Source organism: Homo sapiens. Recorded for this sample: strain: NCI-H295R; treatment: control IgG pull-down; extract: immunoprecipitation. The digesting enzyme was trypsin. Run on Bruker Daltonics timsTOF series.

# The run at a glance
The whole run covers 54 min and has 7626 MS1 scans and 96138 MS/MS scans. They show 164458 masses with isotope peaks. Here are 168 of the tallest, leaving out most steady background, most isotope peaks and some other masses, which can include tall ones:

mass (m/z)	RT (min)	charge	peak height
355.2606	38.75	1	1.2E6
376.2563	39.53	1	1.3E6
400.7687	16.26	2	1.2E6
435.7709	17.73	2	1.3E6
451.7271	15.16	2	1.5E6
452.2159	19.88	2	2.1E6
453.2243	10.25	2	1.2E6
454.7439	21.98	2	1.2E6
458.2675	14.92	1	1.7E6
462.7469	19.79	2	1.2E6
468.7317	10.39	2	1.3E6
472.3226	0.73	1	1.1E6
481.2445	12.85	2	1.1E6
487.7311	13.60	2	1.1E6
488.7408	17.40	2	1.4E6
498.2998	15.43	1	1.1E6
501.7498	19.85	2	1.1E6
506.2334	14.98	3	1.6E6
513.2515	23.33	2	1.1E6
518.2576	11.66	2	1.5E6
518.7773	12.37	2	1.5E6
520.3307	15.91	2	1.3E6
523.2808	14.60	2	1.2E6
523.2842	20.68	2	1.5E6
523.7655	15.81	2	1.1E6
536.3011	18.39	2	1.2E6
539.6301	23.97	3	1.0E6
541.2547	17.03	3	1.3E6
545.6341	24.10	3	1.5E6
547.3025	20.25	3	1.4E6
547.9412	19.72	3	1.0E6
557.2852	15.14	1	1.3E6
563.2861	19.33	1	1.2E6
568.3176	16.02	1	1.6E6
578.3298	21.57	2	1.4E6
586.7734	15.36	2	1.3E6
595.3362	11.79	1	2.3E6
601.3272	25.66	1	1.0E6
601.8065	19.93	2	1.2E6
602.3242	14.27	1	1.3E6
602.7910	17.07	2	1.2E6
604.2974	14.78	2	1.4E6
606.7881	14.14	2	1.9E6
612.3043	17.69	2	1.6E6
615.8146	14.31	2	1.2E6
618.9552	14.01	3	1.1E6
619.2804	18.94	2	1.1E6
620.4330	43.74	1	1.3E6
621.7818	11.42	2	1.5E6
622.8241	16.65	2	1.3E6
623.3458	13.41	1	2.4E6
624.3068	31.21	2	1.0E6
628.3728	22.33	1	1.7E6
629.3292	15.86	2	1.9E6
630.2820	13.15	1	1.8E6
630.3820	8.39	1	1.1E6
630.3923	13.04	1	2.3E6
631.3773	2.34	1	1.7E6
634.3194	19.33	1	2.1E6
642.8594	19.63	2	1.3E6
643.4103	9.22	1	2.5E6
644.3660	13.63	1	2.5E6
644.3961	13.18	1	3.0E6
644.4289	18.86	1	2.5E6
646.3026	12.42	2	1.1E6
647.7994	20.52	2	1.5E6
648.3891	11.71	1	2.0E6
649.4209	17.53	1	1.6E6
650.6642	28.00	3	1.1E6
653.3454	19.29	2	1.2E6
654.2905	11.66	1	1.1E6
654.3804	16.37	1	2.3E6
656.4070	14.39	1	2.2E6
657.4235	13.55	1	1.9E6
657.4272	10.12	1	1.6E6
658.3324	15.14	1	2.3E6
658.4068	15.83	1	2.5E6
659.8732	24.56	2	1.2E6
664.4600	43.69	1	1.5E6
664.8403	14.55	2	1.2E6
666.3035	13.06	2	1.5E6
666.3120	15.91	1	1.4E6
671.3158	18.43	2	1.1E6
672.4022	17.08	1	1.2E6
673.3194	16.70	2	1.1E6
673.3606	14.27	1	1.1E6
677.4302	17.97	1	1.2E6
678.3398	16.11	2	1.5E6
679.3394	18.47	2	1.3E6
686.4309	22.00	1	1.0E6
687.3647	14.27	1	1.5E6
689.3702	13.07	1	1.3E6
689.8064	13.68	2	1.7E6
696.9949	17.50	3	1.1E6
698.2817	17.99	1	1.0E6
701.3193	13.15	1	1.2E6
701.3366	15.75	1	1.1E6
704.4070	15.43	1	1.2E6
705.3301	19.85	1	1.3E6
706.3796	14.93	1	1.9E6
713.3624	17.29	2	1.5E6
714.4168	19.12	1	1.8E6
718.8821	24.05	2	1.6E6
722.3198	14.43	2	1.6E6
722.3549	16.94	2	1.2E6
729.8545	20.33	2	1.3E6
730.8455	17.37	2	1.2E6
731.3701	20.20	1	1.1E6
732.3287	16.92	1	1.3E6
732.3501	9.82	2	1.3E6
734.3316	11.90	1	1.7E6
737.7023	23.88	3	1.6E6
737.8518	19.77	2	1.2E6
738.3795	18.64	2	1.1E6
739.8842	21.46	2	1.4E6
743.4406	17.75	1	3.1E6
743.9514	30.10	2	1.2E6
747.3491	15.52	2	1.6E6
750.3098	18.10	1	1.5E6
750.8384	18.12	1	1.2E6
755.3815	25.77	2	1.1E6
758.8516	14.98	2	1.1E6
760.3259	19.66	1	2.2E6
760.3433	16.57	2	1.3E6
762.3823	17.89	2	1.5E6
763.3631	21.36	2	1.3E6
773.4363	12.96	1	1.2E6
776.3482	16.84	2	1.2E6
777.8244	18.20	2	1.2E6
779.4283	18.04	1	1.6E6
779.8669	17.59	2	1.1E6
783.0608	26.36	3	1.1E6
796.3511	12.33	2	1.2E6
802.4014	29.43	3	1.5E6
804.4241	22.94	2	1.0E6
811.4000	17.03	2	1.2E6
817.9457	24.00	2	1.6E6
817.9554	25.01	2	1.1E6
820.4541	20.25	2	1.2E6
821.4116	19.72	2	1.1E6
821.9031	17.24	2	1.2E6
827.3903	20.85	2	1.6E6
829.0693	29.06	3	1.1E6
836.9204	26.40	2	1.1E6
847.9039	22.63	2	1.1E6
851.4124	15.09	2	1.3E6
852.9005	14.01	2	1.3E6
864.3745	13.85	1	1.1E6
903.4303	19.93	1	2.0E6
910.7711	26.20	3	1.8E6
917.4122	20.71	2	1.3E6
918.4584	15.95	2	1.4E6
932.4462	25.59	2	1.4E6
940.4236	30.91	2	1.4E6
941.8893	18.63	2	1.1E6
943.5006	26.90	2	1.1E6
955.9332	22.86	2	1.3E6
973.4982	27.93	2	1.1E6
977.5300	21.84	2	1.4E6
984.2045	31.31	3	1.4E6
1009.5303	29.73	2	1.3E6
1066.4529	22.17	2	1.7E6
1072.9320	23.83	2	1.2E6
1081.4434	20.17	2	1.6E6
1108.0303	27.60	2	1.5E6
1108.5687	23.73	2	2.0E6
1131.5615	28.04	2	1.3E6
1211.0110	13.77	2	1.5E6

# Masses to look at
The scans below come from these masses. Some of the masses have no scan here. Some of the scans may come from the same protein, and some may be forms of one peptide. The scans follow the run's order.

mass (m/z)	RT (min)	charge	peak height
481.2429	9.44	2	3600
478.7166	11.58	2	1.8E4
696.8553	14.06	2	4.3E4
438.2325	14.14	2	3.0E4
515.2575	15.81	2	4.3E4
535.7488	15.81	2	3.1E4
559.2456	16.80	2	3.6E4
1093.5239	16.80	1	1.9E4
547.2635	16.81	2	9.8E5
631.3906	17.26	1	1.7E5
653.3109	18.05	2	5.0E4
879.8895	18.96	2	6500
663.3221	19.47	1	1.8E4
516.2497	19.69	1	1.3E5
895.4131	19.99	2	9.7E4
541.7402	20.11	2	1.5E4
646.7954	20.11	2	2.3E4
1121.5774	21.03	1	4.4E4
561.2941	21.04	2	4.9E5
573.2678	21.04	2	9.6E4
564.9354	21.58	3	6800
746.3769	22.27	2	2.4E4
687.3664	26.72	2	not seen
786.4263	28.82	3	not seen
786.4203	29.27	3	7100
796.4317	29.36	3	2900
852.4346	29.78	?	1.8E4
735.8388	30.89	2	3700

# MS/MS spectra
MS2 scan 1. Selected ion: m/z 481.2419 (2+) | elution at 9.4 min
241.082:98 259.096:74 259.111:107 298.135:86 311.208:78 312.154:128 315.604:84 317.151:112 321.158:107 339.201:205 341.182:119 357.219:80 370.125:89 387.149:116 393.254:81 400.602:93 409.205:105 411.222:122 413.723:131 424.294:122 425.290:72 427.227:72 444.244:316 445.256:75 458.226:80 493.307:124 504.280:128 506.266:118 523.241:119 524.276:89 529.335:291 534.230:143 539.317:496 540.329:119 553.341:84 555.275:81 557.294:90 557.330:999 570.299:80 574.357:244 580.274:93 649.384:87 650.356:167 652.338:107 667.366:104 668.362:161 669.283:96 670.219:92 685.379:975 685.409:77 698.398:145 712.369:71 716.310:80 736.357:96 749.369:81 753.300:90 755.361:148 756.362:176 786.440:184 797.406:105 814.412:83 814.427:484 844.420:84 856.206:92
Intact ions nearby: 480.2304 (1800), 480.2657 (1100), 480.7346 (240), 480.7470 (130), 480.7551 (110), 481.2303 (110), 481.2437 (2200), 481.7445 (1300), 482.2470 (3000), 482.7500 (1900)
Ions assigned: b3 +KVE (357.219), b4 +S (444.244), b5 +L (557.330), b6 +Q (685.379), b7 +E (814.427), y2-H2O (259.096), y3-H2O (387.149), y6-H2O (716.310), b3-H2O (339.201), b4-NH3 (427.227), b5-H2O (539.317), b6-H2O (667.366), b6-NH3 (668.362), b7-NH3 (797.406), a5 (529.335), ESLQ internal (458.226)
Ranked matches:
1. KVESLQEE, 0.95
Protein: Vimentin (VIM, P08670)

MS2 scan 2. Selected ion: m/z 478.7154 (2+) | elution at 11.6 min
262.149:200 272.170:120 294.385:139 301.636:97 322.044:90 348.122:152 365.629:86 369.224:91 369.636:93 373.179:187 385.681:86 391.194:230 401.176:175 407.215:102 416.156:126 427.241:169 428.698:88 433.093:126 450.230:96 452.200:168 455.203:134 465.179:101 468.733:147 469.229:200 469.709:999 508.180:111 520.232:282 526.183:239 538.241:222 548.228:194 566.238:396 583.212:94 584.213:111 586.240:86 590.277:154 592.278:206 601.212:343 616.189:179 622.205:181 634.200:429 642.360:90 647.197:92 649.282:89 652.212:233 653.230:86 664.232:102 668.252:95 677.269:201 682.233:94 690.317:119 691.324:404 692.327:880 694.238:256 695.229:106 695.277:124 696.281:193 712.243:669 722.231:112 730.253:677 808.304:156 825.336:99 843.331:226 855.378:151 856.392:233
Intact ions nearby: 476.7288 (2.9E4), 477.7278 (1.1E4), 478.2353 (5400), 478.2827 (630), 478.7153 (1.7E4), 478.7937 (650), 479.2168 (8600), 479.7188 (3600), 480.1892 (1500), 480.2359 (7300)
Ions assigned: y2 +SR (262.149), y3 +E (391.194), y5 +GE[+23.9581] (601.212), y6 +E (730.253), y6++ (365.629), y7 +L (843.331), b5 (566.238), b6 +E (695.277), y3-H2O (373.179), y4-H2O (526.183), y6-H2O (712.243), y7-H2O (825.336), b5-H2O (548.228), b6-H2O (677.269), a5 (538.241), precursor-H2O++ (469.709)
Ranked matches:
1. LLEGEESR with an aluminium ion in place of three protons (+23.958 Da) (unlocalised), 0.90
Protein: Vimentin (VIM, P08670) (or a close relative)

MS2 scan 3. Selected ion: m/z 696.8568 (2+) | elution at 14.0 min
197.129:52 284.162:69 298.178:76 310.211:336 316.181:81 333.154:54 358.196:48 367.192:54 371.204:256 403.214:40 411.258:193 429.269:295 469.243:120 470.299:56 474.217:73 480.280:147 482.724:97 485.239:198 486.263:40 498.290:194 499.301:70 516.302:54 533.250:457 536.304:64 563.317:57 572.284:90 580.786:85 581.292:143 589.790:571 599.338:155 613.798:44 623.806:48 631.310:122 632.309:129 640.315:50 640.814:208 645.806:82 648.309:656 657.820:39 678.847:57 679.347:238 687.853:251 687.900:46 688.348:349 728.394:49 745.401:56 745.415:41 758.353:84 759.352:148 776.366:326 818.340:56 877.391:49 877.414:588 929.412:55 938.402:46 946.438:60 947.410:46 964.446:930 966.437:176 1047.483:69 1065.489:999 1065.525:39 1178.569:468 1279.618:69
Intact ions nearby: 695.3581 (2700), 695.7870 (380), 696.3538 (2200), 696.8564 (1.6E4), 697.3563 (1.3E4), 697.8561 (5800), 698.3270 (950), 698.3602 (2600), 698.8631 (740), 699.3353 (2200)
Ions assigned: y3 +SHK (371.204), y4 +N (485.239), y5 +Y (648.309), y6 +Q (776.366), y7 +T (877.414), y8 +S (964.446), y8++ (482.724), y9 +T (1065.489), y9++ (533.250), y10 +L (1178.569), y10++ (589.790), y11 +T (1279.618), y11++ (640.315), b4 (429.269), b5 +S (516.302), b7 +TQ (745.415), b11++ (623.806), y6-H2O (758.353), y8-H2O (946.438), y8-NH3 (947.410), y8-NH3++ (474.217), y9-H2O (1047.483), y10-H2O++ (580.786), y11-H2O++ (631.310), b2-H2O (197.129), b3-H2O (310.211), b4-H2O (411.258), b5-H2O (498.290), b6-H2O (599.338), precursor-H2O++ (687.853), precursor-NH3++ (688.348), TLTS internal (403.214)
Ranked matches:
1. LTLTSTQYNSHK, 0.99

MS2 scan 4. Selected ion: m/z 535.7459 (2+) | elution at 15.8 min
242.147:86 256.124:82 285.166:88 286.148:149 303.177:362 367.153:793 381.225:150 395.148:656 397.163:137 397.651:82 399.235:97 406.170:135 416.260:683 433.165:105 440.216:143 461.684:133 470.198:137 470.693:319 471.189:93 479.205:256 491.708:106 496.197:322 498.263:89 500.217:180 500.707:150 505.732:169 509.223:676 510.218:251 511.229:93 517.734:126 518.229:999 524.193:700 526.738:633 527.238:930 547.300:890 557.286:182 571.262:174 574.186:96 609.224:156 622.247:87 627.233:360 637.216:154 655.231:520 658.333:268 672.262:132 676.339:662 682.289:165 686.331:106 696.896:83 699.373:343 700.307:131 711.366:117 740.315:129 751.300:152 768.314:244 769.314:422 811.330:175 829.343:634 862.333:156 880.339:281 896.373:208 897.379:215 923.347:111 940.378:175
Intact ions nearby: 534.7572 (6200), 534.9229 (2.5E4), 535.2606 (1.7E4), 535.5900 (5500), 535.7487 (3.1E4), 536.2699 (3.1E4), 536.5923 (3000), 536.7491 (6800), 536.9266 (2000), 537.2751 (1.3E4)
Ions assigned: y2 +QR (303.177), y3 +L (416.260), y4 +M (547.300), y5 +E (676.339), y6 +E[+23.9581] (829.343), y7++ +Q (479.205), b2 +LQ (242.147), b3 +E[+23.9581] (395.148), b4 +E (524.193), b5 +M (655.231), b6 +L (768.314), b7 +Q (896.373), y2-H2O (285.166), y2-NH3 (286.148), y3-NH3 (399.235), y5-H2O (658.333), y6-H2O (811.330), y6-H2O++ (406.170), y7-NH3 (940.378), y7-H2O++ (470.198), y7-NH3++ (470.693), b5-H2O (637.216), a3 (367.153), a4 (496.197), a5 (627.233), a6 (740.315), precursor-H2O++ (526.738), precursor-NH3++ (527.238), b7 13C (897.379)
Ranked matches:
1. LQEEMLQR with an aluminium ion in place of three protons (+23.958 Da) (unlocalised), 0.90
Protein: Vimentin (VIM, P08670)

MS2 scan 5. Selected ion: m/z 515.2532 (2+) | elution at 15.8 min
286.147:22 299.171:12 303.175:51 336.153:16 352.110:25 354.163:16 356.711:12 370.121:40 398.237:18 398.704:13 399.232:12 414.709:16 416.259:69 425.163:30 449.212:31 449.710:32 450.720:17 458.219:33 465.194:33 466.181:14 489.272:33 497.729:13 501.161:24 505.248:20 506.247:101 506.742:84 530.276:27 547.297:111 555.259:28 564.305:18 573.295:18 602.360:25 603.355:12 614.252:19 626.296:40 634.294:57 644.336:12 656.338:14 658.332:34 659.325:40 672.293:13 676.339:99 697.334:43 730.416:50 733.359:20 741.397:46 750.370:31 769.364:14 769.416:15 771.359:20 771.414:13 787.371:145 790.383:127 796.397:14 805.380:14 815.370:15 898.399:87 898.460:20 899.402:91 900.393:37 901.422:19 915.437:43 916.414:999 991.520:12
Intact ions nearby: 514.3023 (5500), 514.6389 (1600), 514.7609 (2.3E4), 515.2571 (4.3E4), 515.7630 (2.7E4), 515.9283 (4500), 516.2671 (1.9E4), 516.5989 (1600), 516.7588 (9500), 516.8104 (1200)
Compared with scan 4, the neutral mass is about 40.99 Da lighter. Recurring here: scan 4's y2, y3, y4 and y5. Moved by the same mass: scan 4's b3 to 354.163.
Ions assigned: y2 +QR (303.175), y3 +L (416.259), y4 +M (547.297), y5 +E (676.339), y6 +E (805.380), y7 +Q[-17.0265] (916.414), b3 +LQ[-17.0265]E (354.163), y2-NH3 (286.147), y3-NH3 (399.232), y4-NH3 (530.276), y5-H2O (658.332), y6-H2O (787.371), y7-H2O (898.399), b3-H2O (336.153), b4-H2O (465.194), b4-NH3 (466.181), precursor-H2O++ (506.247), precursor-NH3++ (506.742), Q[-17.0265]EE-H2O internal (352.110), Q[-17.0265]EE internal (370.121), Q[-17.0265]EEM internal (501.161), y7-H2O 13C (899.402)
Ranked matches:
1. LQ[-17.0265]EEMLQR, 0.75
Protein: Vimentin (VIM, P08670), if the peptide is right

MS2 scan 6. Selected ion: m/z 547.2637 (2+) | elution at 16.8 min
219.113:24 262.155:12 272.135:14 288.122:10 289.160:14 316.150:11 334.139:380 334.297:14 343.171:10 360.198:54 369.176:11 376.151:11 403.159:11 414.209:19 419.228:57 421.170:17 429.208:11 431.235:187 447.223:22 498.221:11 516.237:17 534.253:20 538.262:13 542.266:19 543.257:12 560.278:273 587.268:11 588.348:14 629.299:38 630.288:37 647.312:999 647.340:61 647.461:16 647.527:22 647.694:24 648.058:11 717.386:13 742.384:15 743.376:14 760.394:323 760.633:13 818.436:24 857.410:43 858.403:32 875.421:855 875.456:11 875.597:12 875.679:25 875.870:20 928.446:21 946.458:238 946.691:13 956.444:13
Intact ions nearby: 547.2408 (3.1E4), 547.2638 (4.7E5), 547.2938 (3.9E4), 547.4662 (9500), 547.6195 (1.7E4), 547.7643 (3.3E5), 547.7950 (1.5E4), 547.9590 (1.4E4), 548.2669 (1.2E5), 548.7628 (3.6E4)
Ions assigned: y2 +NR (289.160), y3 +A (360.198), y4 +A (431.235), y5 +E (560.278), y6 +S (647.312), y7 +L (760.394), y8 +D (875.421), y9 +A (946.458), b2 +FA (219.113), b3 +D (334.139), b4 +L (447.223), b5 +S (534.253), y2-NH3 (272.135), y3-NH3 (343.171), y4-NH3 (414.209), y5-H2O (542.266), y6-H2O (629.299), y6-NH3 (630.288), y7-H2O (742.384), y8-H2O (857.410), y9-H2O (928.446), a4 (419.228), precursor-H2O++ (538.262), DLS internal (316.150)
Ranked matches:
1. FADLSEAANR, 0.99
Protein: Vimentin (VIM, P08670)

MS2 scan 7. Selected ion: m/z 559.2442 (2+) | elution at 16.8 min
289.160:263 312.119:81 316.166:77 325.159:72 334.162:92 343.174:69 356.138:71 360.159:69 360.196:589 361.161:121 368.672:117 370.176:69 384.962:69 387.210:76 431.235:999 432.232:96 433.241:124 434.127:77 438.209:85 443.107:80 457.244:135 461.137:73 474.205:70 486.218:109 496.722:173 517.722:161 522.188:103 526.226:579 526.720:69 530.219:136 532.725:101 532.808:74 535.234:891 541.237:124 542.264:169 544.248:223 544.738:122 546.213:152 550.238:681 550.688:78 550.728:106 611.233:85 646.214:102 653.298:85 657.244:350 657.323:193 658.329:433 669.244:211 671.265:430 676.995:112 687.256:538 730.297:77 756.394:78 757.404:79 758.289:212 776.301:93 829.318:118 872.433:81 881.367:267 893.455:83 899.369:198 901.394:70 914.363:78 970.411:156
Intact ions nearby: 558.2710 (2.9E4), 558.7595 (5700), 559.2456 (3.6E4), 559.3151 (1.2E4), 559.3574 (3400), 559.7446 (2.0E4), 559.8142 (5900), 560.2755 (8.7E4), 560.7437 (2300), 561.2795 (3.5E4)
Against scan 6, the neutral mass is about 23.96 Da heavier. Recurring here: that scan's y2, y3 and y4. Shifted by that mass: scan 6's y6 to 671.265, y8 to 899.369, y9 to 970.411.
Ions assigned: y2 +NR (289.160), y3 +A (360.196), y4 +A (431.235), y6 +SE[+23.9581] (671.265), y8 +DL (899.369), y9 +A (970.411), b6 (687.256), b7 +A (758.289), b8 +A (829.318), y3-NH3 (343.174), y8-H2O (881.367), b6-H2O (669.244), a7 (730.297), precursor-H2O++ (550.238), precursor-NH3++ (550.728)
Ranked matches:
1. FADLSEAANR with an aluminium ion in place of three protons (+23.958 Da) (unlocalised), 0.90
Protein: Vimentin (VIM, P08670)

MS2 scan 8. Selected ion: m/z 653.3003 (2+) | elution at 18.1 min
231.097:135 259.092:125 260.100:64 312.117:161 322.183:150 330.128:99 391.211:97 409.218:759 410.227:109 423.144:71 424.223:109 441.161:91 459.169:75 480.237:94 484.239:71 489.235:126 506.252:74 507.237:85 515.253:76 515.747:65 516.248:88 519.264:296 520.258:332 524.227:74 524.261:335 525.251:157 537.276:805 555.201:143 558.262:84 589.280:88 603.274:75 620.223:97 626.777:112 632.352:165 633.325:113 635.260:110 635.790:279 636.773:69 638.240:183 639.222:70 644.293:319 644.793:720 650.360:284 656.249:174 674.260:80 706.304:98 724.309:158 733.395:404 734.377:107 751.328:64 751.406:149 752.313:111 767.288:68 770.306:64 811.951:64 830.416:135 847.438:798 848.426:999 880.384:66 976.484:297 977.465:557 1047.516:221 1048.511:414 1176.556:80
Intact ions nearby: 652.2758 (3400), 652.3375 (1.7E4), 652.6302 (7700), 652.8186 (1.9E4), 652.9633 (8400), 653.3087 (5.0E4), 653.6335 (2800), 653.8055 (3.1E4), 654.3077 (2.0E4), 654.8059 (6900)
Ions assigned: y2 +FR (322.183), y3 +S (409.218), y4 +Q (537.276), y5 +L (650.360), y6 +T[-18.0106] (733.395), y7 +N (847.438), y7++ (424.223), y8 +E (976.484), y9 +A (1047.516), y9++ (524.261), y10 +E (1176.556), b2 +EE (259.092), b3 +A (330.128), b4 +E (459.169), b6 +NT[-18.0106] (656.249), y3-H2O (391.211), y4-H2O (519.264), y5-H2O (632.352), y5-NH3 (633.325), y7-NH3 (830.416), y9-H2O++ (515.253), y9-NH3++ (515.747), b3-H2O (312.117), b4-H2O (441.161), b5-H2O (555.201), b6-H2O (638.240), b6-NH3 (639.222), b7-H2O (751.328), b7-NH3 (752.313), a2 (231.097), precursor-H2O++ (644.293), precursor-NH3++ (644.793)
Ranked matches:
1. EEAENT[-18.0106]LQSFR, 0.90
Protein: Vimentin (VIM, P08670)

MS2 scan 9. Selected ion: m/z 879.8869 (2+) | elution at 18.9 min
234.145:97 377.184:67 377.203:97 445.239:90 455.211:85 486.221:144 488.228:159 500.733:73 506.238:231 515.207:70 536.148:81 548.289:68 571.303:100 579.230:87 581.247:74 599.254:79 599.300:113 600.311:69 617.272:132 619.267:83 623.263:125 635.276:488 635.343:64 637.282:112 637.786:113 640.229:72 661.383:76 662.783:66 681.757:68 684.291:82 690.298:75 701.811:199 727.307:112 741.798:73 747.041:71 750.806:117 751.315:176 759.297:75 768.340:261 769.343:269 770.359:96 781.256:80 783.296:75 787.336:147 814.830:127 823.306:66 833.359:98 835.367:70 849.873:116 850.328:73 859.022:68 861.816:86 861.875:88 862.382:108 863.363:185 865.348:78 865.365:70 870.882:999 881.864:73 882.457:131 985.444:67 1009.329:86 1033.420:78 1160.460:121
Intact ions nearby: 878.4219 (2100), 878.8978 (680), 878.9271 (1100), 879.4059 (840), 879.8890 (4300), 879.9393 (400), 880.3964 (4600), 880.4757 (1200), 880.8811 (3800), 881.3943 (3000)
Ions assigned: no assignments
Ranked matches: unknown

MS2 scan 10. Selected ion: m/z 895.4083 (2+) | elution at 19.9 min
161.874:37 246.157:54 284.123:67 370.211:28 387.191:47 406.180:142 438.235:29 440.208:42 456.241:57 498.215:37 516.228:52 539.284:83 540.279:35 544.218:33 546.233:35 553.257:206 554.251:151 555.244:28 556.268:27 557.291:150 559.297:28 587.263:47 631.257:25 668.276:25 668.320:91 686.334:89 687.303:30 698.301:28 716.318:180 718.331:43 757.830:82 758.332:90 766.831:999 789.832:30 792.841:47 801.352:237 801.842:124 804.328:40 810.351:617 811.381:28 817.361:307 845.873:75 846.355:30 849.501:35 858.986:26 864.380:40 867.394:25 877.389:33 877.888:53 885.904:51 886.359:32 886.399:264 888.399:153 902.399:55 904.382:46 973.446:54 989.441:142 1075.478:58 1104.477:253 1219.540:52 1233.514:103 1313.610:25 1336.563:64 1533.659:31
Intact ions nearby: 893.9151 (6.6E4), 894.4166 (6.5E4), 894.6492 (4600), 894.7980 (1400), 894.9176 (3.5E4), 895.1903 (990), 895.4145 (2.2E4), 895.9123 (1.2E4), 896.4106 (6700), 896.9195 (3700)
Ions assigned: y2 +AR (246.157), y3 +C[+57.0215] (406.180), y4 +F (553.257), y5 +Y (716.318), y6 +T (817.361), y7 +A (888.399), y8 +T (989.441), y9 +D (1104.477), y10 +E (1233.514), b4 (456.241), b5 +T (557.291), b6 +E (686.334), b7 +D (801.352), b8 +T (902.399), b9 +A (973.446), y9-NH3++ (544.218), b4-H2O (438.235), b5-H2O (539.284), b6-H2O (668.320), b11-H2O (1219.540), precursor-H2O++ (886.399)
Ranked matches:
1. [+57.0215]-TSLPTEDTATYFC[+57.0215]AR, 0.70

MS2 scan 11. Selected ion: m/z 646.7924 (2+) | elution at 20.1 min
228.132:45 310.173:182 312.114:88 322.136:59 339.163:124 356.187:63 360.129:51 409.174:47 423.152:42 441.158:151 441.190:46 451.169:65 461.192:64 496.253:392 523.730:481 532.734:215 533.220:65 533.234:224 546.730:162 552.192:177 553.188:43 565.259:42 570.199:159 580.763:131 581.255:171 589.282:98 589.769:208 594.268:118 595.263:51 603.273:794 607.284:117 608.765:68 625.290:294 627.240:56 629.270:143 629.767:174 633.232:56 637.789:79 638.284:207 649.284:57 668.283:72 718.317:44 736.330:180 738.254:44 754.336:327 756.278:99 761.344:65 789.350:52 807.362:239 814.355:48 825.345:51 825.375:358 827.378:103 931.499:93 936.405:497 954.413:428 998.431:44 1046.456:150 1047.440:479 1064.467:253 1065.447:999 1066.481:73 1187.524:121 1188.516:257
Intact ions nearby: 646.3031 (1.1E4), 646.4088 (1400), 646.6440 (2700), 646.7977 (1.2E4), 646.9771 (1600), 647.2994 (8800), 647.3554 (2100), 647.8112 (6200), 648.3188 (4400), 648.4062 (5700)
Ions assigned: y2 +YK (310.173), y3 +W (496.253), y4 +E (625.290), y5 +E (754.336), y6 +A (825.375), y7 +E (954.413), y8 +Q[-17.0265] (1065.447), y8++ (533.234), y9++ +L (589.769), b2 +NL (228.132), b3 +Q[-17.0265] (339.163), b6 +EAE (668.283), y4-H2O (607.284), y5-H2O (736.330), y6-H2O (807.362), y7-H2O (936.405), y8-H2O (1047.440), y9-H2O++ (580.763), y9-NH3++ (581.255), b3-NH3 (322.136), precursor-H2O++ (637.789), precursor-NH3++ (638.284), Q[-17.0265]EA internal (312.114), Q[-17.0265]EAE internal (441.158)
Ranked matches:
1. NLQ[-17.0265]EAEEWYK, 0.75
Protein: Vimentin (VIM, P08670) (or a close relative), if the peptide is right

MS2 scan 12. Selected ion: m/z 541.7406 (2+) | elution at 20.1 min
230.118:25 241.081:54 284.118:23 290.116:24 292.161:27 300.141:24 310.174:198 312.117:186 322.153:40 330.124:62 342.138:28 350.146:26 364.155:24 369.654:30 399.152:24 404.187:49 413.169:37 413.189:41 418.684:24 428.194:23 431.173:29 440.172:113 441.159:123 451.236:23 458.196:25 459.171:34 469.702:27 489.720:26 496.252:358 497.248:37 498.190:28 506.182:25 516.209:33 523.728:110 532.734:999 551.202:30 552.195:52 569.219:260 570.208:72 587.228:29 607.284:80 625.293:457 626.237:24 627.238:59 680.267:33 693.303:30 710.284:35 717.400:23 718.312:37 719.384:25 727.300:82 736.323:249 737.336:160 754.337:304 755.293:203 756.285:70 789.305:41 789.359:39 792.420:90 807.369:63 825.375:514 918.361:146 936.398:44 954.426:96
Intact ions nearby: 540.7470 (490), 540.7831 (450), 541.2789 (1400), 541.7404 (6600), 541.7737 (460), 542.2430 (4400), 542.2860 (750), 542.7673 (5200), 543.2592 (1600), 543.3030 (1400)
Ions assigned: y2 +YK (310.174), y3 +W (496.252), y4 +E (625.293), y5 +E (754.337), y6 +A (825.375), y6++ (413.189), y7 +E (954.426), b5 (587.228), y4-H2O (607.284), y5-H2O (736.323), y6-H2O (807.369), y6-H2O++ (404.187), y7-H2O (936.398), b2-NH3 (241.081), b3-NH3 (312.117), b4-H2O (440.172), b4-NH3 (441.159), b5-H2O (569.219), b5-NH3 (570.208), b6-H2O (755.293), b6-NH3 (756.285), b7-H2O (918.361), precursor-H2O++ (532.734), WY-CO internal (322.153), WY internal (350.146), EAEE internal (459.171), AEEW internal (516.209)
Ranked matches:
1. QEAEEWYK, 0.99
Protein: Vimentin (VIM, P08670) (or a close relative)

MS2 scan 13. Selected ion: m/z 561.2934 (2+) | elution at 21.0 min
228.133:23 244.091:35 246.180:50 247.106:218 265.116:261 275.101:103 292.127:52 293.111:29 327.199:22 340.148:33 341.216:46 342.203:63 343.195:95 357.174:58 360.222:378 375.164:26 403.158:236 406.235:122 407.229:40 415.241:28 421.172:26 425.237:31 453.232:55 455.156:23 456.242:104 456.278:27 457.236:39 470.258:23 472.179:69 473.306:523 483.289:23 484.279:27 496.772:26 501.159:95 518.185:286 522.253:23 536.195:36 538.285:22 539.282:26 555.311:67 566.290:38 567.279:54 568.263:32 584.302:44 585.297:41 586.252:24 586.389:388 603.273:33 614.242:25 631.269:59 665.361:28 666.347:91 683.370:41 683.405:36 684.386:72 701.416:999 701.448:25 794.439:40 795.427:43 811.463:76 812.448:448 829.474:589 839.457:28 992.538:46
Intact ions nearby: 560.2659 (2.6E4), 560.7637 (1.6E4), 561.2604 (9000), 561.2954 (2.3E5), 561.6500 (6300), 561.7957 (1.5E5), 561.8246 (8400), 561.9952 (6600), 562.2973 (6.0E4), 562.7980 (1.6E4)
Ions assigned: y2 +VK (246.180), y3 +N (360.222), y4 +L (473.306), y5 +L (586.389), y6 +D (701.416), y7 +Q (829.474), y7++ (415.241), y8 +Y (992.538), y8++ (496.772), b2 +EY (293.111), b3 +Q (421.172), b4 +D (536.195), y3-NH3 (343.195), y4-NH3 (456.278), y6-H2O (683.405), y6-NH3 (684.386), y6-H2O++ (342.203), y7-H2O (811.463), y7-NH3 (812.448), y7-H2O++ (406.235), b2-H2O (275.101), b3-H2O (403.158), b4-H2O (518.185), b5-H2O (631.269), a2 (265.116), LN internal (228.133), QD internal (244.091), YQ internal (292.127), LNV internal (327.199), LLN internal (341.216), QDL internal (357.174), DLLN internal (456.242), QDLL internal (470.258)
Ranked matches:
1. EYQDLLNVK, 0.99
Protein: Vimentin (VIM, P08670) (or a close relative)

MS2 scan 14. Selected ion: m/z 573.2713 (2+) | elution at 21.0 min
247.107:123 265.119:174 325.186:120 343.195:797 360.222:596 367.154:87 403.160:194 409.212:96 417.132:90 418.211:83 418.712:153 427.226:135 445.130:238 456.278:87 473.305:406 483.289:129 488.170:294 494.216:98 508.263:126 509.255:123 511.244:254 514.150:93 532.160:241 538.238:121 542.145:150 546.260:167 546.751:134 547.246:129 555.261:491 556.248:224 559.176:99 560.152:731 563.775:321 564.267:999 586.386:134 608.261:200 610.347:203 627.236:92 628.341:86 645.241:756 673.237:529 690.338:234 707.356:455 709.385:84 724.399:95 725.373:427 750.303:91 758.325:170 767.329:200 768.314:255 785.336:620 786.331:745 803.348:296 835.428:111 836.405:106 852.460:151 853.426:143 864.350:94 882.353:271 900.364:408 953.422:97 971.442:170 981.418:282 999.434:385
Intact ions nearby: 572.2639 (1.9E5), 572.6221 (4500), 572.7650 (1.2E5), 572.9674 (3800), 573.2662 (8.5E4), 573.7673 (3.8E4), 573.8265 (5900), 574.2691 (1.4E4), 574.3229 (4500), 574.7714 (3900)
Against scan 13, this peptide measures about 23.96 Da heavier. The peaks in common include that scan's y3, y4 and y5. Shifted by that mass, divided by the ion's charge: that scan's b4 to 560.152, y6 to 725.373, y7 to 853.426, y7++ to 427.226.
Ions assigned: y3 +NVK (360.222), y4 +L (473.305), y5 +L (586.386), y6 +D[+23.9581] (725.373), y7 +Q (853.426), y7++ (427.226), b4 (560.152), b5 +L (673.237), b6 +L (786.331), b7 +N (900.364), b8 +V (999.434), y3-NH3 (343.195), y4-NH3 (456.278), y6-H2O (707.356), y7-H2O (835.428), y7-NH3 (836.405), y7-H2O++ (418.211), y7-NH3++ (418.712), b3-H2O (403.160), b4-H2O (542.145), b6-H2O (768.314), b7-H2O (882.353), b8-H2O (981.418), a2 (265.119), a4 (532.160), a5 (645.241), a6 (758.325), a8 (971.442), precursor-H2O++ (564.267), QD[+23.9581]LL internal (494.216)
Ranked matches:
1. EYQDLLNVK with an aluminium ion in place of three protons (+23.958 Da) (unlocalised), 0.90
Protein: Vimentin (VIM, P08670) (or a close relative)

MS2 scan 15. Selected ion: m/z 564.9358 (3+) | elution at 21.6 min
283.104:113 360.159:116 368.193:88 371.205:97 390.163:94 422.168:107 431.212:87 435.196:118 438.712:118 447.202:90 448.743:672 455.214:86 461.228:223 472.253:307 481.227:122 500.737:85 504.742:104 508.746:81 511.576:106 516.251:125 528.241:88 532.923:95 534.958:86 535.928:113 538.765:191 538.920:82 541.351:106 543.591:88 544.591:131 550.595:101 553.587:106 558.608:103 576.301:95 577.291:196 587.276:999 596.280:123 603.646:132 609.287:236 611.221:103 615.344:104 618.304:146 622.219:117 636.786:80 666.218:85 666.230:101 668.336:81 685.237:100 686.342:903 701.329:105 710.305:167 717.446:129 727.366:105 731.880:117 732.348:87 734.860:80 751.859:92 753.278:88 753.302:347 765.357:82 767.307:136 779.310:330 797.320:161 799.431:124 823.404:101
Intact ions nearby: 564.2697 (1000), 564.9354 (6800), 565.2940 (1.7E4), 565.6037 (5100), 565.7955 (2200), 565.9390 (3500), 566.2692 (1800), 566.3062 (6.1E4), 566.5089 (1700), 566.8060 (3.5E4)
Ions assigned: y3 +HSK (371.205), y4 +T (472.253), y5 +D (587.276), y6 +V (686.342), y7 +L (799.431), y8++ +P (448.743), y11++ +D[+23.9581]SL (618.304), b7 (797.320), y6-H2O (668.336), y11-H2O++ (609.287), b6-H2O (666.230), b7-H2O (779.310)
Ranked matches:
1. ETNLDSLPLVDTHSK and an aluminium ion in place of three protons (+23.958 Da), position not fixed by the fragments, 0.90
Protein: Vimentin (VIM, P08670)

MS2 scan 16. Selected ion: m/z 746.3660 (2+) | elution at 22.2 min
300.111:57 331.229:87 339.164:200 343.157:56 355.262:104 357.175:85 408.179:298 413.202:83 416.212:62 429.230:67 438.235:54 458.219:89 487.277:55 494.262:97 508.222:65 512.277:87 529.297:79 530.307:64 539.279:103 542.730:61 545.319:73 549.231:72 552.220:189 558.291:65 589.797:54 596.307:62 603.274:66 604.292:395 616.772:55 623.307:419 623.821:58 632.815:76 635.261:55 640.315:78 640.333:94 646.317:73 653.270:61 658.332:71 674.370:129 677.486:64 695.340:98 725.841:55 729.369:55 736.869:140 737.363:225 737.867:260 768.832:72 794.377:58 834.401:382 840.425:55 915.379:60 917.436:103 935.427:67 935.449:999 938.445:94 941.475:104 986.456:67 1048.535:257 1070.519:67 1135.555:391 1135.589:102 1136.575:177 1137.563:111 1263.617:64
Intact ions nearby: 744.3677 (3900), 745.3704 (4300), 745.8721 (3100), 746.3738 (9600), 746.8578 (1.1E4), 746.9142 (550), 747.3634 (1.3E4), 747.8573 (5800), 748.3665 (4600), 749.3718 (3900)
Ions assigned: y3 +ALK (331.229), y5 +VD (545.319), y6 +E (674.370), y7 +C[+57.0215] (834.401), y8 +T (935.449), y9 +L (1048.535), y10 +S (1135.555), y11 +Q (1263.617), b3 +Q[+0.9840]VQ (357.175), b6 +SLT (658.332), y4-NH3 (429.230), y8-H2O (917.436), y11-H2O++ (623.307), b3-H2O (339.164), b5-H2O (539.279), b6-H2O (640.333), precursor-H2O++ (737.363), precursor-NH3++ (737.867)
Ranked matches:
1. Q[+0.9840]VQSLTC[+57.0215]EVDALK, 0.98
Protein: Vimentin (VIM, P08670)

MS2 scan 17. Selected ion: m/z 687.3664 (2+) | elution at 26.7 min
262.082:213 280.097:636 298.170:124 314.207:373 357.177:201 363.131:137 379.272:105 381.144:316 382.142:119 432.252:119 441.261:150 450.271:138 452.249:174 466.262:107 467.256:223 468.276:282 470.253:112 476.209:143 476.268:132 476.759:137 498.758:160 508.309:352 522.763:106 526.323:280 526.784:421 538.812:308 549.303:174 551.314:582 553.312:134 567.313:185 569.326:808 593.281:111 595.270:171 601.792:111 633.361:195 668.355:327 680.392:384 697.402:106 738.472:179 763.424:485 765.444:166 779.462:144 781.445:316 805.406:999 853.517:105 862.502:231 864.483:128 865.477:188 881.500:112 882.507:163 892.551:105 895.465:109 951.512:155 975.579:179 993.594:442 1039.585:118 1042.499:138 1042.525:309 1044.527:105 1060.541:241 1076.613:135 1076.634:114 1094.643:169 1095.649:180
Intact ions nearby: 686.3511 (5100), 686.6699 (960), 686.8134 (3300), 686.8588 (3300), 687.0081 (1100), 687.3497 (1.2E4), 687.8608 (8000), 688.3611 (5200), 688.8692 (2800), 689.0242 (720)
Ions assigned: y2 +C[+57.0215]T (280.097), y3 +T (381.144), y5 +TL (595.270), y10 (1060.541), b3 +LVT (314.207), b8 (779.462), b10 +TL (993.594), b11 +T (1094.643), y2-H2O (262.082), y3-H2O (363.131), y4-H2O (476.209), y10-H2O (1042.525), b9-H2O (862.502), b10-H2O (975.579), b11-H2O (1076.634), PTPGL internal (466.262), PTPGLT internal (567.313), b11 13C (1095.649)
Ranked matches:
1. LVTPTPGLTLTC[+57.0215]T, 0.70

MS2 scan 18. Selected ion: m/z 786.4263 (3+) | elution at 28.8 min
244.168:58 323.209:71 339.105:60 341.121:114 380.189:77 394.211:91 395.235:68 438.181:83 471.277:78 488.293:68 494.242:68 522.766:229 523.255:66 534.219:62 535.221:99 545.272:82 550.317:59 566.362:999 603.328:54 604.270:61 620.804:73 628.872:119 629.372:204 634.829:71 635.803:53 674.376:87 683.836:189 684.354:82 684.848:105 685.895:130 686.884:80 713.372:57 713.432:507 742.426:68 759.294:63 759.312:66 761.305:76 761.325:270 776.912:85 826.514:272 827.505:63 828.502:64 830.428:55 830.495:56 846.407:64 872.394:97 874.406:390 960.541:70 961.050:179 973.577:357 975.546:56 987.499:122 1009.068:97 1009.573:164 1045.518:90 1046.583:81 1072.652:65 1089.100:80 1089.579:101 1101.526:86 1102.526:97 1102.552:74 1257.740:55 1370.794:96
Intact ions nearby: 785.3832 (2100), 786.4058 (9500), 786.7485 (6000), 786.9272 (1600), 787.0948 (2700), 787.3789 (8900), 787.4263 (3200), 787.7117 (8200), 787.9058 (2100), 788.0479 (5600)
Ions assigned: y4 (488.293), y9++ (550.317), y12 +GTI (1370.794), y12++ (685.895), y13++ +I (742.426), b7 (874.406), b8 +I (987.499), b8++ (494.242), b9++ +G (522.766), y4-NH3 (471.277)
Ranked matches:
1. HTMVIEYIGTIIRNEVANRK, 0.90
Protein: Histone-lysine N-methyltransferase 2C (KMT2C, Q8NEZ4)

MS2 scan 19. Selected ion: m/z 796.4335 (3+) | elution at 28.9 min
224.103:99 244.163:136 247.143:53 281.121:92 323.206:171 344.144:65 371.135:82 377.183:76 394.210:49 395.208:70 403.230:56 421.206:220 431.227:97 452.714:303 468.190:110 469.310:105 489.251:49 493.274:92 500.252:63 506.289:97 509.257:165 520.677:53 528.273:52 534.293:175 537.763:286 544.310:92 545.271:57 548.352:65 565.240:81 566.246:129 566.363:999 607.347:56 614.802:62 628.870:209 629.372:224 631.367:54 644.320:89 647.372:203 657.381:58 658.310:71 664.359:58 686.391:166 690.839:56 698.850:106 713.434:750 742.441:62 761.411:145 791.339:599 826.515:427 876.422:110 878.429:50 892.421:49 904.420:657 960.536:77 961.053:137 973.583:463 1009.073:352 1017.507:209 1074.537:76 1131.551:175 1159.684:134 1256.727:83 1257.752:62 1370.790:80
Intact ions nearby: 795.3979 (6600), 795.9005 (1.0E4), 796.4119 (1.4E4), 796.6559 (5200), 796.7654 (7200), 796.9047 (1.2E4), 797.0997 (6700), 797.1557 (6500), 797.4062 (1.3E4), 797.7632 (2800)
Ions assigned: no assignments
Ranked matches: no confident match

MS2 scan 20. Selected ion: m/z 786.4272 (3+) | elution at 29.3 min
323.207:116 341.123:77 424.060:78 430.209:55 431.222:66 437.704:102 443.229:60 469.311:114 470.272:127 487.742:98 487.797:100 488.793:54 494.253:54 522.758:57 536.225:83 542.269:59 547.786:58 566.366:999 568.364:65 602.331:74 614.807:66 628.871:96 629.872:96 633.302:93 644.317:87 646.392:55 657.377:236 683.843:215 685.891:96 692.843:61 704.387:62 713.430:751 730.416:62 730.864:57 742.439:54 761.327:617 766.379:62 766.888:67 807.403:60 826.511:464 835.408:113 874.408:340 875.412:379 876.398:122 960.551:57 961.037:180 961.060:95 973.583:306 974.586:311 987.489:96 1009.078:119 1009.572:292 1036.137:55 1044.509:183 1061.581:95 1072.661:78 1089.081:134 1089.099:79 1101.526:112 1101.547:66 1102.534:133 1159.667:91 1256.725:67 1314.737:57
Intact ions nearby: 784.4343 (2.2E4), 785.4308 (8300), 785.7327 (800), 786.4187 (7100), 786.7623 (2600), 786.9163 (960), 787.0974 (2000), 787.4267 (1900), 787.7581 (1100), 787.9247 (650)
The same precursor as scan 18 and at about the same time. Recurring here: scan 18's b7, b8, b8++, b9++, y12++ and y13++.
Ions assigned: y11++ (657.377), y12++ +G (685.891), y13++ +I (742.439), b7 (874.408), b7++ (437.704), b8 +I (987.489), b8++ (494.253), b9 +G (1044.509), b9++ (522.758), b7 13C (875.412)
Ranked matches:
1. HTMVIEYIGTIIRNEVANRK, 0.60
Protein: Histone-lysine N-methyltransferase 2C (KMT2C, Q8NEZ4), if the peptide is right

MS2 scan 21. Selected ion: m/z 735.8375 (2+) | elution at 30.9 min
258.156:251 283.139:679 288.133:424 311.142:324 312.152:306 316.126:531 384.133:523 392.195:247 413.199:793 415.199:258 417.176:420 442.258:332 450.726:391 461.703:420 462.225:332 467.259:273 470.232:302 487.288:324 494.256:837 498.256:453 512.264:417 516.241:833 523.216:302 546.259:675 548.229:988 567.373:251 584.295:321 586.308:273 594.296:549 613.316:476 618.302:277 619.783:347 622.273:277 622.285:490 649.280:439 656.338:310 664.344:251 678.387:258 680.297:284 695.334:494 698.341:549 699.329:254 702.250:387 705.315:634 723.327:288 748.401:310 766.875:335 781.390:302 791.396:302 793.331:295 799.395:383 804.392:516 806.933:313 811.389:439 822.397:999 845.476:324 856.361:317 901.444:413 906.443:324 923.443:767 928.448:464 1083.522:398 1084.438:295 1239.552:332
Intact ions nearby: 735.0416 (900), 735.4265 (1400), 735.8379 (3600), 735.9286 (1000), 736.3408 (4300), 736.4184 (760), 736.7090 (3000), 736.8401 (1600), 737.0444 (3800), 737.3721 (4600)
Ions assigned: y4 (548.229), y5 +T (649.280), b2 +YF (311.142), b4 +PD (523.216), b5 +V (622.285), b6 +T (723.327), b7 +V (822.397), b8 +T (923.443), b6-H2O (705.315), b7-H2O (804.392), a2 (283.139), a6 (695.334), PDV internal (312.152), PDVT internal (413.199), TWE internal (417.176), VTWE internal (516.241), PDVTVT internal (613.316)
Ranked matches:
1. YFPDVTVTWEVD, 0.99

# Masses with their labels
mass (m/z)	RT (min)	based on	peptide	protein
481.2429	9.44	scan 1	KVESLQEE	VIM
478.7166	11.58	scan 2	LLEGEESR and an aluminium ion in place of three protons (+23.958 Da), position not fixed by the fragments	VIM (or a close relative)
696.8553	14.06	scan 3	LTLTSTQYNSHK	-
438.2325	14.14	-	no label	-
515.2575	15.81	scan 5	LQ[-17.0265]EEMLQR (uncertain)	VIM, if the peptide is right
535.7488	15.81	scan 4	LQEEMLQR with an aluminium ion in place of three protons (+23.958 Da) (unlocalised)	VIM
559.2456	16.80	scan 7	FADLSEAANR, carrying an aluminium ion in place of three protons (+23.958 Da) at an undetermined site	VIM
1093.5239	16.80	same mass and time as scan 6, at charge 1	FADLSEAANR	VIM
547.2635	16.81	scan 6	FADLSEAANR	VIM
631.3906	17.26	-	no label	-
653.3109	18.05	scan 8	EEAENT[-18.0106]LQSFR	VIM
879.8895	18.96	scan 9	no label	-
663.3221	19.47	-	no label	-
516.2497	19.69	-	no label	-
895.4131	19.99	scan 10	[+57.0215]-TSLPTEDTATYFC[+57.0215]AR (uncertain)	-
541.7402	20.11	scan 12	QEAEEWYK	VIM (or a close relative)
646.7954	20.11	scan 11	NLQ[-17.0265]EAEEWYK (uncertain)	VIM (or a close relative), if the peptide is right
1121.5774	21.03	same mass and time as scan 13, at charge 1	EYQDLLNVK	VIM (or a close relative)
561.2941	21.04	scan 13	EYQDLLNVK	VIM (or a close relative)
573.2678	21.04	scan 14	EYQDLLNVK plus an aluminium ion in place of three protons (+23.958 Da), site not determined	VIM (or a close relative)
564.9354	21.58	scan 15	ETNLDSLPLVDTHSK plus an aluminium ion in place of three protons (+23.958 Da), site not determined	VIM
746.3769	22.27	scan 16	Q[+0.9840]VQSLTC[+57.0215]EVDALK	VIM
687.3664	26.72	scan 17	LVTPTPGLTLTC[+57.0215]T (uncertain)	-
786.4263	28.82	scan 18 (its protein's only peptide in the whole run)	HTMVIEYIGTIIRNEVANRK	KMT2C (rests on one peptide)
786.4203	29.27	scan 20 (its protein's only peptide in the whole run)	HTMVIEYIGTIIRNEVANRK (uncertain)	KMT2C, if the peptide is right (rests on one peptide)
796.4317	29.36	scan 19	no label	-
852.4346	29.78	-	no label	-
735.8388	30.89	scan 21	YFPDVTVTWEVD	-

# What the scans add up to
- Scans 1, 2, 4, 6, 7, 8, 12, 13, 14, 15 and 16: 9 peptides of Vimentin (VIM, P08670). These scans cover residues 189-207, 223-230, 285-292, 295-304, 322-334, 382-390, 403-410 and 425-439 of its 466 residues. 3 of the peptides could also come from a close relative. Scans 5 and 11 may belong here too.